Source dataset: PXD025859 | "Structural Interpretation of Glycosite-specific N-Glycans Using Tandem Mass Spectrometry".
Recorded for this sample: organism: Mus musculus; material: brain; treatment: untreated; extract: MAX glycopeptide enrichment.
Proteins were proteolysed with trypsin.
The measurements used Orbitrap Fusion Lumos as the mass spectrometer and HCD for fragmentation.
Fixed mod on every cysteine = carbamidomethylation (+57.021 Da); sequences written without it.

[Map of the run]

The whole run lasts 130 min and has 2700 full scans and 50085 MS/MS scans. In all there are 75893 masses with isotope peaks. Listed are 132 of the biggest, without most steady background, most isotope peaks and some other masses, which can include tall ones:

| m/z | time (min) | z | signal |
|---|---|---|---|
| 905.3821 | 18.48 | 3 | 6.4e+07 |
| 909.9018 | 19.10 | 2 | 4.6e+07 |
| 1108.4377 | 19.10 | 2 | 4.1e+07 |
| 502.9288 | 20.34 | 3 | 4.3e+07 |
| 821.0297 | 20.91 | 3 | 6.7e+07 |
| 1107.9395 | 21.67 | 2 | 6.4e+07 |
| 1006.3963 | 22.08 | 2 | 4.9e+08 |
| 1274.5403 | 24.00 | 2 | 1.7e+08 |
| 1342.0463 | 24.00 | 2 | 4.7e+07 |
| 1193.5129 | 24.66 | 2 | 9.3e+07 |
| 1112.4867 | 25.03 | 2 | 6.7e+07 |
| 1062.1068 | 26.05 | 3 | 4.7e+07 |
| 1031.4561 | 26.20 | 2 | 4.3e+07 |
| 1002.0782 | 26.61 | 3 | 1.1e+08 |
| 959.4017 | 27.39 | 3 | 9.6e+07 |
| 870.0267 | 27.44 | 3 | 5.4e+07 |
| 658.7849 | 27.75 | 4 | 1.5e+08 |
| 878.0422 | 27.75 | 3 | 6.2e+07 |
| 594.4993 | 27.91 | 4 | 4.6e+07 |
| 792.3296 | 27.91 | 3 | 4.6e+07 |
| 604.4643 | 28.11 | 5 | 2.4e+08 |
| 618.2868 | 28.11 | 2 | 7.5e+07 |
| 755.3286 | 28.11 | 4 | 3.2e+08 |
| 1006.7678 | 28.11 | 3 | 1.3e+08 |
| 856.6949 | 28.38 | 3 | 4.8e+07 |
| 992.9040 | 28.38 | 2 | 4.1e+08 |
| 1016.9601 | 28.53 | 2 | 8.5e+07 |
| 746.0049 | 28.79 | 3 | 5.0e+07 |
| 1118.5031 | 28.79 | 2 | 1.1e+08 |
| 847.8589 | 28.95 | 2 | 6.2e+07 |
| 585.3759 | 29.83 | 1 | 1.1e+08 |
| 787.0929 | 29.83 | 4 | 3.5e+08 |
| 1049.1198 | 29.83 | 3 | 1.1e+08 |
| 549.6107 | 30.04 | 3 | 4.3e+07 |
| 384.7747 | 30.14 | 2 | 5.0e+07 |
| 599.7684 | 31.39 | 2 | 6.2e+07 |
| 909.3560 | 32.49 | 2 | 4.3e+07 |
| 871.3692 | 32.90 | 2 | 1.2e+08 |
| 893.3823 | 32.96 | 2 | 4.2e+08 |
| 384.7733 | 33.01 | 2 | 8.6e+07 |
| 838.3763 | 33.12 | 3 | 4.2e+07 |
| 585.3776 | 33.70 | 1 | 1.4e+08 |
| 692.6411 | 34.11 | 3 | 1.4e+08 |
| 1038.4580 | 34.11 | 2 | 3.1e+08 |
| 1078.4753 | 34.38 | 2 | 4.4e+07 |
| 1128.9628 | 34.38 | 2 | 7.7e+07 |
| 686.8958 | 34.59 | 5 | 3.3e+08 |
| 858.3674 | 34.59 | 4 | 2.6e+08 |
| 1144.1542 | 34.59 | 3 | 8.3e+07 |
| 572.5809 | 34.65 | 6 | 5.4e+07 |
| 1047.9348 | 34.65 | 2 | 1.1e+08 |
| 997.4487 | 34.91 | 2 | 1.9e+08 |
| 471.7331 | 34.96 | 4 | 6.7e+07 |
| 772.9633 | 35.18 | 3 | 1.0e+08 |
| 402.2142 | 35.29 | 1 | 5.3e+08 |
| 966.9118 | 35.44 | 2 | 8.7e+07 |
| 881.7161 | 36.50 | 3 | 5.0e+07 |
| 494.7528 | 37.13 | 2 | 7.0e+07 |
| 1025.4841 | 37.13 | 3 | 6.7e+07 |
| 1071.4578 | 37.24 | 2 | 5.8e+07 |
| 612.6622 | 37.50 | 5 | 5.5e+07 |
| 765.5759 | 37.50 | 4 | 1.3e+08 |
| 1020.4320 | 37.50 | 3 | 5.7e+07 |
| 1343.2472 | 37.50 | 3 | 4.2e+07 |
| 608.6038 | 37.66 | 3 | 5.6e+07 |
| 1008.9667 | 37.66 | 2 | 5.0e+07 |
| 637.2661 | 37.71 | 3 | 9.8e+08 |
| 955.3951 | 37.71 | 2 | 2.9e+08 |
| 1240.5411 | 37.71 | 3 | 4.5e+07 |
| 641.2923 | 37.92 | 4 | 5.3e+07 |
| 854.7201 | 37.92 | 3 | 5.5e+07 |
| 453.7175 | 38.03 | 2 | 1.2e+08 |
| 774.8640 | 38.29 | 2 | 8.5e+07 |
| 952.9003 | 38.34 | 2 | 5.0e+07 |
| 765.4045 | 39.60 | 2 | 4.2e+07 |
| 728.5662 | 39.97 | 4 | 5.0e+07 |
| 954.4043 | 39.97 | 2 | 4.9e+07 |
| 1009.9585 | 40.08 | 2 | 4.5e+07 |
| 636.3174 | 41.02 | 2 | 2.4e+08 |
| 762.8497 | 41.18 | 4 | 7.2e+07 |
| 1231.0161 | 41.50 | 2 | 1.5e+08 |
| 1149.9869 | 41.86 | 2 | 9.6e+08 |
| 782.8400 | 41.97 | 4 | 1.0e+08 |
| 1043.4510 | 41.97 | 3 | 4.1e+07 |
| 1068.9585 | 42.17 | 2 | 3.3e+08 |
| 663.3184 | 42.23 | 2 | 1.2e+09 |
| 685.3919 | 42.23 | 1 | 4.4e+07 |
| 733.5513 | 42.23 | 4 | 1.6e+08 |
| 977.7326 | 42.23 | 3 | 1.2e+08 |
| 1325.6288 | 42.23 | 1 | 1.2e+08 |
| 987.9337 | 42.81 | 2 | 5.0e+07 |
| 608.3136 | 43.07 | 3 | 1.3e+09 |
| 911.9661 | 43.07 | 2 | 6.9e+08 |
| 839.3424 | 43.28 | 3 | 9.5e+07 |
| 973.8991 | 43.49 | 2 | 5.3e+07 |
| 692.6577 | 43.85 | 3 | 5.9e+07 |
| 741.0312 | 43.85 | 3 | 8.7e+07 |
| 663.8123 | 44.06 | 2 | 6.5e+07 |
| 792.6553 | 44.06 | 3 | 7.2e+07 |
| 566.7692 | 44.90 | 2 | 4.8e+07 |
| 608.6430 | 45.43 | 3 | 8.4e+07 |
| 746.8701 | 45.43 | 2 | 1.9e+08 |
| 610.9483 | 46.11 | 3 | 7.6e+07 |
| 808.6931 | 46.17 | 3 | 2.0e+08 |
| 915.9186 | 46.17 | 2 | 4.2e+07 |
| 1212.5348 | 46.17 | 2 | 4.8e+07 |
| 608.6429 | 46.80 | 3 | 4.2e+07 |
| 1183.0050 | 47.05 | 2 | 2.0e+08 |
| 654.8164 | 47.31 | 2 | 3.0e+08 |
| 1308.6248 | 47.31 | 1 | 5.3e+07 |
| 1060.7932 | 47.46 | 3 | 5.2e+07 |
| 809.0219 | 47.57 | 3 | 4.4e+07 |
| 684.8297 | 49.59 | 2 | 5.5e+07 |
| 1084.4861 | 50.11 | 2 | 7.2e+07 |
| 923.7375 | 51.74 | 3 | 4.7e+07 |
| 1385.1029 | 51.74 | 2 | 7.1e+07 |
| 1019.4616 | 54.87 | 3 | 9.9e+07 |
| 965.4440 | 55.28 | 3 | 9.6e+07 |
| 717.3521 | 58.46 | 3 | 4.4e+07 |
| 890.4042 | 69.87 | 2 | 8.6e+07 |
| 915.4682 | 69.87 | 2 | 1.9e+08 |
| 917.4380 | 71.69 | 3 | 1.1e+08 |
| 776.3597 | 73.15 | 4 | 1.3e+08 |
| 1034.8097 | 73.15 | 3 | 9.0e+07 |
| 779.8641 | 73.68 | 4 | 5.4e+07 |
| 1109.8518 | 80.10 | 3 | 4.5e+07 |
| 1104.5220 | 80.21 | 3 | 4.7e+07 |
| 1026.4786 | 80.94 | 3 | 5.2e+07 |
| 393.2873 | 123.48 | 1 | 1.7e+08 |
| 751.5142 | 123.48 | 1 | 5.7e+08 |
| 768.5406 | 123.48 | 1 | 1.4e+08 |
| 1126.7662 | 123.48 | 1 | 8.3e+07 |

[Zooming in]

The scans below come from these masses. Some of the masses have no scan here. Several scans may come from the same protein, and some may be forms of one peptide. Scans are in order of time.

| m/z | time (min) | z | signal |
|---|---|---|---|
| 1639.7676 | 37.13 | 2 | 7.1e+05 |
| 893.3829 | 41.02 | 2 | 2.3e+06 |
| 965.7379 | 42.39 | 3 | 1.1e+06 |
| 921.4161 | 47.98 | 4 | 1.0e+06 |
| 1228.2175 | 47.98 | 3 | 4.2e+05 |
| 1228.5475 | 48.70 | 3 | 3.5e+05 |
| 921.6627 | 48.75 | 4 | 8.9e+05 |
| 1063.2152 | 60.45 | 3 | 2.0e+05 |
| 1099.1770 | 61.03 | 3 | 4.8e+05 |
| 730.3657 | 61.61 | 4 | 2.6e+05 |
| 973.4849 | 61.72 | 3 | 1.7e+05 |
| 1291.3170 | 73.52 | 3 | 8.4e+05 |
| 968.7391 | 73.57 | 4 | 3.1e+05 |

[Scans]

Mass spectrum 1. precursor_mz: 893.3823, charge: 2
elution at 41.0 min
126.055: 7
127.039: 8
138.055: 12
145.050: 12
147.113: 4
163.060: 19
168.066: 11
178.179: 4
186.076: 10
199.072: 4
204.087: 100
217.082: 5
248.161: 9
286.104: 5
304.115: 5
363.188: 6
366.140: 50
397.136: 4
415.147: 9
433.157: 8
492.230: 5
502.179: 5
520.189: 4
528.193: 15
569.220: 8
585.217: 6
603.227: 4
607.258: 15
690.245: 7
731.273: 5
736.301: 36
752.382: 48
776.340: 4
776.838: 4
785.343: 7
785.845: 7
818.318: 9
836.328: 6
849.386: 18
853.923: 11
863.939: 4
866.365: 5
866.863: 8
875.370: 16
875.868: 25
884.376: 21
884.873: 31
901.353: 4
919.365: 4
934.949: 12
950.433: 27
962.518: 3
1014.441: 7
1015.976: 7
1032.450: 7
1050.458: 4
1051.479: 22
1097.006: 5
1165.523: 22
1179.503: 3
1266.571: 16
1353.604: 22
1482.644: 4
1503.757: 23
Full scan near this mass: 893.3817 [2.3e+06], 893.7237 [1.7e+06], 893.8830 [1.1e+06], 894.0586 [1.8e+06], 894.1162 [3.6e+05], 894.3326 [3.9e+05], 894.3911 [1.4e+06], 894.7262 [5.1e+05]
Candidate peptides:
- ESSESTNTTIEDEDTK (high)
Protein: Calcium/calmodulin-dependent protein kinase type II subunit alpha (Camk2a, P11798)
Annotation: y1 (147.113); b2-H2O (199.072); b2 (217.082); y2 (248.161); b3-H2O (286.104); b3 (304.115); y3 (363.188); b4-H2O (415.147); b4 (433.157); y4 (492.230); b5-H2O (502.179); b5 (520.189); b6-H2O (603.227); y5 (607.258); y6 (736.301); y14-H2O 2+ (776.340); y14-H2O 2+ isotope (776.838); y14 2+ (785.343); y14 2+ isotope (785.845); b8-H2O (818.318); b8 (836.328); y7 (849.386); precursor-H2O 2+ (884.376); precursor-NH3 2+ (884.873); b9-H2O (919.365); y8 (950.433); b10-H2O (1032.450); b10 (1050.458); y9 (1051.479); y10 (1165.523); b11 (1179.503); y11 (1266.571); y12 (1353.604); y13 (1482.644)

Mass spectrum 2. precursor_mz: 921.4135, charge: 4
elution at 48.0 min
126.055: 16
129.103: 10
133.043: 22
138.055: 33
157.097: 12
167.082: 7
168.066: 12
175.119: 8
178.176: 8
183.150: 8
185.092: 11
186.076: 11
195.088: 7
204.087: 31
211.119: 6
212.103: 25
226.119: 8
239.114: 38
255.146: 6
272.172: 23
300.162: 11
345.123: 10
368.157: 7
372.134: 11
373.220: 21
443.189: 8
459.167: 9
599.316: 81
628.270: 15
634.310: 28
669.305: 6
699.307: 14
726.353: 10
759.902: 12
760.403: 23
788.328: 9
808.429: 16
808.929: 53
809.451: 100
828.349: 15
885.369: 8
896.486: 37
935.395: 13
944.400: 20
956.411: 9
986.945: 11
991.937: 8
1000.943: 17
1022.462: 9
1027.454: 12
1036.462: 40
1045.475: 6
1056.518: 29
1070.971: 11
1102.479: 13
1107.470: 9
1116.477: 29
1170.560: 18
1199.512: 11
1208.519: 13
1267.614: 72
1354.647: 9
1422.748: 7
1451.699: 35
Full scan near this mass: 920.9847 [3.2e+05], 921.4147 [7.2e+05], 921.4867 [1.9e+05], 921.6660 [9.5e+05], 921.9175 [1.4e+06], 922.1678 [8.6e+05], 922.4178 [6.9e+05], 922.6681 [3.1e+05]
Candidate peptides:
- HTSSSGAAEGASCSERPAGSLACPSPNCSPLPETPR (high)
Protein: G protein-regulated inducer of neurite outgrowth 1 (Gprin1, Q3UNH4)
Annotation: imm C(cam) (133.043); int. PS-CO (157.097); int. PS-H2O (167.082); y1 (175.119); int. PS (185.092); a2 (211.119); int. PN (212.103); int. PAG (226.119); b2 (239.114); y2-NH3 (255.146); y2 (272.172); y5 2+ (300.162); int. CPS (345.123); int. PNC (372.134); y3 (373.220); b10 2+ (443.189); int. SPNC (459.167); y5 (599.316); b7 (628.270); y11 2+ (634.310); int. PNCSPL (669.305); b8 (699.307); y13 2+ (726.353); b16 2+ (788.328); y7 (809.451); b9 (828.349); b10 (885.369); y8 (896.486); b20-H2O 2+ (935.395); b20 2+ (944.400); b11 (956.411); b21-H2O 2+ (991.937); b21 2+ (1000.943); b22-H2O 2+ (1027.454); b22 2+ (1036.462); y9 (1056.518); b23-H2O 2+ (1107.470); b23 2+ (1116.477); y10 (1170.560); b25-H2O 2+ (1199.512); b25 2+ (1208.519); y11 (1267.614); y12 (1354.647); y13 (1451.699)

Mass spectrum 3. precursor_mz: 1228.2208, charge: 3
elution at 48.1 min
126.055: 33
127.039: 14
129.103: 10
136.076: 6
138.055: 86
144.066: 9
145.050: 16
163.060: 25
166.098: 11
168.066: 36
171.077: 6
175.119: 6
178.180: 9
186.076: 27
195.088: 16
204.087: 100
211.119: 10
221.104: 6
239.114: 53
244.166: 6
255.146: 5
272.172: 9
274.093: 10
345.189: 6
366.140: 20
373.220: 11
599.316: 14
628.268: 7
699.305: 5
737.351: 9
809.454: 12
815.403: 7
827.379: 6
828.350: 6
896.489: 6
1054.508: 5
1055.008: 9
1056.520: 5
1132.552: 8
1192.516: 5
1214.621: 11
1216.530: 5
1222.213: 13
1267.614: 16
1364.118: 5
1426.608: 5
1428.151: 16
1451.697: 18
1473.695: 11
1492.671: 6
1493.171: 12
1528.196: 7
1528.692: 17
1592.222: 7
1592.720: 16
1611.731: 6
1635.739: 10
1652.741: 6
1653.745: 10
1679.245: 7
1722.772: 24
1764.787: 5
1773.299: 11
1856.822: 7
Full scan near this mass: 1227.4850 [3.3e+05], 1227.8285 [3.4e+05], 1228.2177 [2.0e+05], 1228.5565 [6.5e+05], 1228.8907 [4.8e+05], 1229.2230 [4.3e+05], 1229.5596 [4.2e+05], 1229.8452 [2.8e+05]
The same neutral mass as scan 2, at another charge and at about the same time. Shared peaks include scan 2's y2, y3, y5, y7, y8, y9, y11 and y13.
Candidate peptides:
- HTSSSGAAEGASCSERPAGSLACPSPNCSPLPETPR (high)
Protein: G protein-regulated inducer of neurite outgrowth 1 (Gprin1, Q3UNH4)
Annotation: y1 (175.119); a2 (211.119); b2-H2O (221.104); b2 (239.114); y2-NH3 (255.146); y2 (272.172); y3 (373.220); y5 (599.316); b7 (628.268); b8 (699.305); y7 (809.454); b9 (828.350); y8 (896.489); y20 2+ (1054.508); y20 2+ isotope (1055.008); y9 (1056.520); y21 2+ (1132.552); precursor-H2O 3+ (1222.213); y11 (1267.614); y25 2+ (1364.118); y27 2+ (1428.151); y13 (1451.697); y28 2+ (1492.671); y28 2+ isotope (1493.171); y29 2+ (1528.196); y29 2+ isotope (1528.692); y31 2+ (1592.222); y31 2+ isotope (1592.720); y14 (1611.731); y32 2+ (1635.739); y33 2+ (1679.245); y34 2+ (1722.772); y35-NH3 2+ (1764.787); y35 2+ (1773.299)

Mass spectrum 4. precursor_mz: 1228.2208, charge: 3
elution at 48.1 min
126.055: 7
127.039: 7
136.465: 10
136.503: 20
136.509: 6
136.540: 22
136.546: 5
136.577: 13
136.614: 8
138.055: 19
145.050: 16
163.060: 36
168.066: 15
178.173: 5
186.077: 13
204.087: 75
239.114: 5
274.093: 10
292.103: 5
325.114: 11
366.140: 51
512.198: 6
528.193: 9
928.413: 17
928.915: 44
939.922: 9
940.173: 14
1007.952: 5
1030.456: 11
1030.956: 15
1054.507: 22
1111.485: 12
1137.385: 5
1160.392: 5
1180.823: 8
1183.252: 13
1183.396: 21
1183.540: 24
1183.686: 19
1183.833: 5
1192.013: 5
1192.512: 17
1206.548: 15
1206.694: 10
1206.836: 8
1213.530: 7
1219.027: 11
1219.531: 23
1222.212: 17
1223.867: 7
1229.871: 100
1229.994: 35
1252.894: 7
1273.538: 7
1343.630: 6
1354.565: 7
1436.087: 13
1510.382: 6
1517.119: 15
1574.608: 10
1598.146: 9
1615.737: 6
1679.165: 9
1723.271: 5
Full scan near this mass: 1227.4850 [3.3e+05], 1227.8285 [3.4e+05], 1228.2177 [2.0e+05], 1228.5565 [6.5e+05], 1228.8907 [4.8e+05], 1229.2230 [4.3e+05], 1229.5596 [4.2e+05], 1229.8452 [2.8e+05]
Candidate peptides:
- HTSSSGAAEGASCSERPAGSLACPSPNCSPLPETPR (low)
Protein: G protein-regulated inducer of neurite outgrowth 1 (Gprin1, Q3UNH4), if the peptide is right
Annotation: b2 (239.114); y20 2+ (1054.507); precursor-H2O 3+ (1222.212)

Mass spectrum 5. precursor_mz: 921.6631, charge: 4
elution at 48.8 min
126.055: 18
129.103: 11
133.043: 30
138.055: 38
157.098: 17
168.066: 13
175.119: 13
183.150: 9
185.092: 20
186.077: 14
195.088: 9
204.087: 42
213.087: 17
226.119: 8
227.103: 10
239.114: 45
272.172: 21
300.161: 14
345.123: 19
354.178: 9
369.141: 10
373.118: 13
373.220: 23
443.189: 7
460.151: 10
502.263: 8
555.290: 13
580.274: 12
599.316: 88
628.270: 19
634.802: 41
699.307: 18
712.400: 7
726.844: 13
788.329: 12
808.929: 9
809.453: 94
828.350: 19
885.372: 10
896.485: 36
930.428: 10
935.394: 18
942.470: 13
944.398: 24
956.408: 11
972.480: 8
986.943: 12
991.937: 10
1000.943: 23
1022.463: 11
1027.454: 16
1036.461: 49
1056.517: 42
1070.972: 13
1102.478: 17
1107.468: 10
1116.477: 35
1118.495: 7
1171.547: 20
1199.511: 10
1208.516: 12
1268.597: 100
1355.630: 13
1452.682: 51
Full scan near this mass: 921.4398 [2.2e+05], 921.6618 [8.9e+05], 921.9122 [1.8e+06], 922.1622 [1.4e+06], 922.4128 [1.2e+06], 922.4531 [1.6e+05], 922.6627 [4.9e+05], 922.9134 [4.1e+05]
Compared with scan 3, the neutral mass is about 0.98 Da heavier. Recurring here: that scan's b9, y1, y2, y3, y5, y7, y8 and y9. Shifted by that mass: that scan's y11 to 1268.597, y13 to 1452.682.
Candidate peptides:
- HTSSSGAAEGASCSERPAGSLACPSPN(+0.98)CSPLPETPR (high)
Protein: G protein-regulated inducer of neurite outgrowth 1 (Gprin1, Q3UNH4)
Annotation: imm C(cam) (133.043); int. PS-CO (157.098); y1 (175.119); int. PS (185.092); int. PN(+0.98) (213.087); int. PAG (226.119); int. PE (227.103); b2 (239.114); y2 (272.172); y5 2+ (300.161); int. CPS (345.123); int. PN(+0.98)C (373.118); y3 (373.220); b10 2+ (443.189); int. SPN(+0.98)C (460.151); y4 (502.263); y5 (599.316); b7 (628.270); y11 2+ (634.802); b8 (699.307); y6 (712.400); y13 2+ (726.844); b16 2+ (788.329); y7 (809.453); b9 (828.350); b10 (885.372); y8 (896.485); b20-H2O 2+ (935.394); b20 2+ (944.398); b11 (956.408); b21-H2O 2+ (991.937); b21 2+ (1000.943); b22-H2O 2+ (1027.454); b22 2+ (1036.461); y9 (1056.517); b23-H2O 2+ (1107.468); b23 2+ (1116.477); y10 (1171.547); b25-H2O 2+ (1199.511); b25 2+ (1208.516); y11 (1268.597); y12 (1355.630); y13 (1452.682)

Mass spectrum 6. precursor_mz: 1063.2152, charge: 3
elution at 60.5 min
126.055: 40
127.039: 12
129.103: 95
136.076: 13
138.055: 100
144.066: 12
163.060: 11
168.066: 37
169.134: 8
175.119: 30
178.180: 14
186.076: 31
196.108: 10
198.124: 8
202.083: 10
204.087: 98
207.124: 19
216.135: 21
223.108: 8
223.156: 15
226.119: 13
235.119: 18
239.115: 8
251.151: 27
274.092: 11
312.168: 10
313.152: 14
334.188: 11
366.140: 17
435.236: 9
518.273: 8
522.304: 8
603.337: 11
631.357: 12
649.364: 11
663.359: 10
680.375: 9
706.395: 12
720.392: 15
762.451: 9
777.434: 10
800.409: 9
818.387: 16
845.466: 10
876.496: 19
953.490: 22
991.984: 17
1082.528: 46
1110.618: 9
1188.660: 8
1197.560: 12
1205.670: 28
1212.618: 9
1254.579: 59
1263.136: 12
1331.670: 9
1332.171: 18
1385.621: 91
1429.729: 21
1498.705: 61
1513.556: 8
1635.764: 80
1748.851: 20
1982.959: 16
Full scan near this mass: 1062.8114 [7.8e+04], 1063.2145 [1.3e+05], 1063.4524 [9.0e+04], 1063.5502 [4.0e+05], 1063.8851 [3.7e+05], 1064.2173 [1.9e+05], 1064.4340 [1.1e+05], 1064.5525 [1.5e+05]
Candidate peptides:
- NSKPVHTTILNPHIHLMGDESACIAYIR (high)
Protein: Calcium/calmodulin-dependent protein kinase type II subunit alpha (Camk2a, P11798)
Annotation: imm Y (136.076); y1 (175.119); int. SK-H2O (198.124); b2 (202.083); int. PH-CO (207.124); int. SK (216.135); int. HI-CO (223.156); int. PH (235.119); int. HT (239.115); int. HI (251.151); b3-H2O (312.168); b3-NH3 (313.152); int. PVH (334.188); int. PVHT (435.236); y4 (522.304); b11 2+ (603.337); int. PVHTTI (649.364); b6 (663.359); b13 2+ (720.392); y14 2+ (818.387); b15 2+ (845.466); y8 (953.490); y17 2+ (991.984); y9 (1082.528); y10 (1197.560); b11 (1205.670); y21 2+ (1212.618); y11 (1254.579); y22 2+ (1263.136); y23 2+ (1331.670); y23 2+ isotope (1332.171); y12 (1385.621); y25 2+ (1429.729); y13 (1498.705); y14 (1635.764); y15 (1748.851); y17 (1982.959)

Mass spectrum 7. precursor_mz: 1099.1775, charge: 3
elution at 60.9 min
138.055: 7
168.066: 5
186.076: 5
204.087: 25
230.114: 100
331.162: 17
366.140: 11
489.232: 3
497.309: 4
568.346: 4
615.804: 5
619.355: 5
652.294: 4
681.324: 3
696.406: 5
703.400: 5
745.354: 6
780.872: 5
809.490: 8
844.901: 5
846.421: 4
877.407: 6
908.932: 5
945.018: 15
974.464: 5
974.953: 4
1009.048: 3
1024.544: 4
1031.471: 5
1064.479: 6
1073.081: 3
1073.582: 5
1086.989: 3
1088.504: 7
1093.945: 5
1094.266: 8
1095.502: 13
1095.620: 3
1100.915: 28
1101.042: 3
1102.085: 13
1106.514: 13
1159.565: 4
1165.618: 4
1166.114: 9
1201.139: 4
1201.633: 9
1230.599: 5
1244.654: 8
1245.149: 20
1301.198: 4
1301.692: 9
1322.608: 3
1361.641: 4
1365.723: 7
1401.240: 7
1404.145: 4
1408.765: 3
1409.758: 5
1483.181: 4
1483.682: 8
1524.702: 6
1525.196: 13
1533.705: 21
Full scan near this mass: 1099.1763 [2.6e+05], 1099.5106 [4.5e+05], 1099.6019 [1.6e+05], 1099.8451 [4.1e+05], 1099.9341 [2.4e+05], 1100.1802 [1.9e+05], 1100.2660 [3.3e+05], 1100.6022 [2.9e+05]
Candidate peptides: unassigned
Part of the spectrum fits: ILAAQAQLSAQGGAQPSVEAPAPPRPTATQLTR, 3+, precursor 1099.60. Ions: b5 (497.309); b6 (568.346); b7 (696.406); b8 (809.490); b11 (1095.620)

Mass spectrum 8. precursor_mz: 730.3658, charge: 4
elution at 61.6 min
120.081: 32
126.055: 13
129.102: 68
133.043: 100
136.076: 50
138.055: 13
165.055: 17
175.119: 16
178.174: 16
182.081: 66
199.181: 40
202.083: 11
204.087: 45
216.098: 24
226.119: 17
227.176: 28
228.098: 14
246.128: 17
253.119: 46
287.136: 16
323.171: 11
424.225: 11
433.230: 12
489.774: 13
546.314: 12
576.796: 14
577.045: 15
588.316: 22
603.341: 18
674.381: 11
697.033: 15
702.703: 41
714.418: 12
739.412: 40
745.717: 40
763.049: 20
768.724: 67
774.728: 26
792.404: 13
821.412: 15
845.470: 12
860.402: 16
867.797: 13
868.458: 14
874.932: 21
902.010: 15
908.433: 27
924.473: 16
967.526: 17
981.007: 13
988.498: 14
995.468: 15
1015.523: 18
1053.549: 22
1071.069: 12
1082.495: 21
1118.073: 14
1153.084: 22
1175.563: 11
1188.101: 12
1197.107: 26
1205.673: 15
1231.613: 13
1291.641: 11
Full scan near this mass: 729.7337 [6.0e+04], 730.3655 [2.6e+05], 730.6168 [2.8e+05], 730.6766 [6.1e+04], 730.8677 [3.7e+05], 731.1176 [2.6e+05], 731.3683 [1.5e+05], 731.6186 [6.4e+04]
Relative to scan 6, this peptide measures about 269.19 Da lighter. Shared peaks include that scan's b2, b11, b11 2+ and b15 2+. Moved by the same mass: that scan's y4 to 253.119 (y2 here).
Candidate peptides:
- NSKPVHTTILNPHIHLMGDESACIAY (high)
Protein: Calcium/calmodulin-dependent protein kinase type II subunit alpha (Camk2a, P11798)
Annotation: imm C(cam) (133.043); imm Y (136.076); y1 (182.081); b2 (202.083); y2 (253.119); b8-H2O 2+ (424.225); b8 2+ (433.230); b9 2+ (489.774); b10 2+ (546.314); b11 2+ (603.341); b19 3+ (702.703); b20 3+ (745.717); b21 3+ (774.728); b15 2+ (845.470); b16 2+ (902.010); b17 2+ (967.526); b19 2+ (1053.549); b20 2+ (1118.073); b21-NH3 2+ (1153.084); b22-H2O 2+ (1188.101); b22 2+ (1197.107); b11 (1205.673)

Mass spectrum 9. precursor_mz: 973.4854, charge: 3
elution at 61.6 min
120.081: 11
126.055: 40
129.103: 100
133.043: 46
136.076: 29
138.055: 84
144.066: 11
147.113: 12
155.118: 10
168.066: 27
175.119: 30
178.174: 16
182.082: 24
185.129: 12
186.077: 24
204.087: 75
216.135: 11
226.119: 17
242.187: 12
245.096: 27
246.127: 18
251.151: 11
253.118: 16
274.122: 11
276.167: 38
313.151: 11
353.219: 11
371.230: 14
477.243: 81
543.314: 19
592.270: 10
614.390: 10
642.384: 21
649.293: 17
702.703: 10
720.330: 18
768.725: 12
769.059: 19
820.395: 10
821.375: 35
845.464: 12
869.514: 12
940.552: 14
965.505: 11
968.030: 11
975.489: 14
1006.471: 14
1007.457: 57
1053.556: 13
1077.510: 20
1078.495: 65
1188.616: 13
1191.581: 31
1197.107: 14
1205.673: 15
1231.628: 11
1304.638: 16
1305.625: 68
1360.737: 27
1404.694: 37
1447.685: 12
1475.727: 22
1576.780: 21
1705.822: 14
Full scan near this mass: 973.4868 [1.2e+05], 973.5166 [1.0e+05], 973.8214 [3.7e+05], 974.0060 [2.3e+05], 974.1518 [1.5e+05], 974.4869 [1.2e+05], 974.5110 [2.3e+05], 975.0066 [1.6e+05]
Same neutral mass as scan 8, at another charge and at about the same time. The peaks in common include scan 8's b11, b15 2+, b19 2+, b22 2+, y1 and y2.
Candidate peptides:
- NSKPVHTTILNPHIHLMGDESACIAY (low)
Protein: Calcium/calmodulin-dependent protein kinase type II subunit alpha (Camk2a, P11798), if the peptide is right
Annotation: imm C(cam) (133.043); imm Y (136.076); y1 (182.082); y2 (253.118); b3-NH3 (313.151); b15 2+ (845.464); b19 2+ (1053.556); b22 2+ (1197.107); b11 (1205.673)

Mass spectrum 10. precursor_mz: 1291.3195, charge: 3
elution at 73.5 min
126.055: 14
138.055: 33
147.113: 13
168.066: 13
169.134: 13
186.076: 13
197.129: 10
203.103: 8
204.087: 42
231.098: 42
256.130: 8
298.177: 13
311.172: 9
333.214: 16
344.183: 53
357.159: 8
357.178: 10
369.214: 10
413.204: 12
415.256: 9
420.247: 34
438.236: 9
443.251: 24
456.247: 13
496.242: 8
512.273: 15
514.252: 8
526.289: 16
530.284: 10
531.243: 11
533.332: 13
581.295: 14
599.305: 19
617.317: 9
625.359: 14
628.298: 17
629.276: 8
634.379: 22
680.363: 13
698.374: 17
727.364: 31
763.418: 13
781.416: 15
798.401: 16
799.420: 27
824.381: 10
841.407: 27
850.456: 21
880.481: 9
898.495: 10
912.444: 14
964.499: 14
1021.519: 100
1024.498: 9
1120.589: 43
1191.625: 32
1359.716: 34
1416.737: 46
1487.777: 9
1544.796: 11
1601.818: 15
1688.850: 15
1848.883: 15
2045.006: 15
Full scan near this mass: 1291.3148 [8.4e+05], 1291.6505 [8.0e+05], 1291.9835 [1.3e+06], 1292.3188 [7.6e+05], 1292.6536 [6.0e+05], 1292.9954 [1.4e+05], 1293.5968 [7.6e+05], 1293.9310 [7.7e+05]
Candidate peptides:
- TELVSSVTVAPVTSENVNPVCSGGAGPAAVGNSETLSSVK (high)
Protein: G protein-regulated inducer of neurite outgrowth 1 (Gprin1, Q3UNH4)
Annotation: y1 (147.113); int. PV-CO (169.134); int. PV (197.129); a2 (203.103); b2 (231.098); int. PVT (298.177); int. VNP (311.172); y3 (333.214); b3 (344.183); int. PVC (357.159); int. TVAP (369.214); a4 (415.256); y4 (420.247); b4 (443.251); b5-H2O (512.273); int. PVTSE (514.252); b5 (530.284); y5 (533.332); b6-H2O (599.305); b6 (617.317); int. PVTSEN (628.298); y6 (634.379); y14 2+ (680.363); b7-H2O (698.374); y7 (763.418); b8-H2O (799.420); y8 (850.456); b9-H2O (898.495); y9 (964.499); y10 (1021.519); y11 (1120.589); y12 (1191.625); y14 (1359.716); y15 (1416.737); y16 (1487.777); y17 (1544.796); y18 (1601.818); y19 (1688.850); y20 (1848.883); y22 (2045.006)

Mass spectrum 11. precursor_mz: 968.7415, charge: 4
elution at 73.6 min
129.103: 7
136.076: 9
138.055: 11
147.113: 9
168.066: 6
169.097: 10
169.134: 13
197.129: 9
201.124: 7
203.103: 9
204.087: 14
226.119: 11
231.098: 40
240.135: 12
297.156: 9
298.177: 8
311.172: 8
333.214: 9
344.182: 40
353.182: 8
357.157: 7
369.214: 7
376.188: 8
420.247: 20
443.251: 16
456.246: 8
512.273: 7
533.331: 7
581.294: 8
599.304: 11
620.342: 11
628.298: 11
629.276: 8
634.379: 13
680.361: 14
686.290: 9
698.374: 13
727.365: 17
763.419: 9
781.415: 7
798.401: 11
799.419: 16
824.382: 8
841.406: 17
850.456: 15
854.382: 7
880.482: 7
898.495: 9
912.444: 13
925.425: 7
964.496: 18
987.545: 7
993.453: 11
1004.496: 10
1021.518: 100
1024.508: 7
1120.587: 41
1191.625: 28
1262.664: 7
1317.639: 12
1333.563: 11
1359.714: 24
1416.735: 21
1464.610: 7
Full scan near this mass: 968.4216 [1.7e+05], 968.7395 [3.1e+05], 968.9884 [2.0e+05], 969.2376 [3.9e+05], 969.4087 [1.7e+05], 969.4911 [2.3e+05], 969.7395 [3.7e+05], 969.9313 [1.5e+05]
The same neutral mass as scan 10, in a different charge state and at about the same time. Recurring here: scan 10's y8, y9, y10, y11, y12, y14, y14 2+ and y15.
Candidate peptides:
- TELVSSVTVAPVTSENVNPVCSGGAGPAAVGNSETLSSVK (fairly high)
Protein: G protein-regulated inducer of neurite outgrowth 1 (Gprin1, Q3UNH4)
Annotation: y1-H2O (129.103); y1 (147.113); int. AP (169.097); int. PV-CO (169.134); int. PV (197.129); int. VT (201.124); a2 (203.103); int. AGP (226.119); b2 (231.098); int. PAA (240.135); int. AGPA (297.156); int. PVT (298.177); int. VNP (311.172); y3 (333.214); b3 (344.182); int. PVC (357.157); int. TVAP (369.214); y4 (420.247); b4 (443.251); b5-H2O (512.273); y5 (533.331); b6-H2O (599.304); int. PVTSEN (628.298); y6 (634.379); y14 2+ (680.361); b7-H2O (698.374); y7 (763.419); b8-H2O (799.419); y8 (850.456); b9-H2O (898.495); y9 (964.496); b10 (987.545); y10-NH3 (1004.496); y10 (1021.518); y11 (1120.587); y12 (1191.625); y13 (1262.664); y14 (1359.714); y15 (1416.735)

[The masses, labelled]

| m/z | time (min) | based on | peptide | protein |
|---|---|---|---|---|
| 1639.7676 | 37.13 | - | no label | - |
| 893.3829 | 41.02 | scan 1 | ESSESTNTTIEDEDTK | Camk2a |
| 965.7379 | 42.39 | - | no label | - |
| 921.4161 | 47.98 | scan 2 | HTSSSGAAEGASCSERPAGSLACPSPNCSPLPETPR | Gprin1 |
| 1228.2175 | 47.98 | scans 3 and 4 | HTSSSGAAEGASCSERPAGSLACPSPNCSPLPETPR | Gprin1 |
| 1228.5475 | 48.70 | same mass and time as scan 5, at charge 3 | HTSSSGAAEGASCSERPAGSLACPSPN(+0.98)CSPLPETPR | Gprin1 |
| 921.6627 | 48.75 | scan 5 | HTSSSGAAEGASCSERPAGSLACPSPN(+0.98)CSPLPETPR | Gprin1 |
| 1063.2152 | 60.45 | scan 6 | NSKPVHTTILNPHIHLMGDESACIAYIR | Camk2a |
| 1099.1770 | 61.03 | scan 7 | no label | - |
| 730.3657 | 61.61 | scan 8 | NSKPVHTTILNPHIHLMGDESACIAY | Camk2a |
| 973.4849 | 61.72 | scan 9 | NSKPVHTTILNPHIHLMGDESACIAY (uncertain) | Camk2a, if the peptide is right |
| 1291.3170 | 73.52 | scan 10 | TELVSSVTVAPVTSENVNPVCSGGAGPAAVGNSETLSSVK | Gprin1 |
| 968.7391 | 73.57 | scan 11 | TELVSSVTVAPVTSENVNPVCSGGAGPAAVGNSETLSSVK | Gprin1 |

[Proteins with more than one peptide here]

- Scans 1, 6 and 8: 3 peptides of Calcium/calmodulin-dependent protein kinase type II subunit alpha (Camk2a, P11798). These scans cover residues 329-344 and 406-433 of its 478 residues. Scan 9 may belong here too.
- Scans 2, 3, 5, 10 and 11: 2 peptides of G protein-regulated inducer of neurite outgrowth 1 (Gprin1, Q3UNH4). These scans cover residues 29-64 and 263-302 of its 932 residues. Scan 4 may belong here too.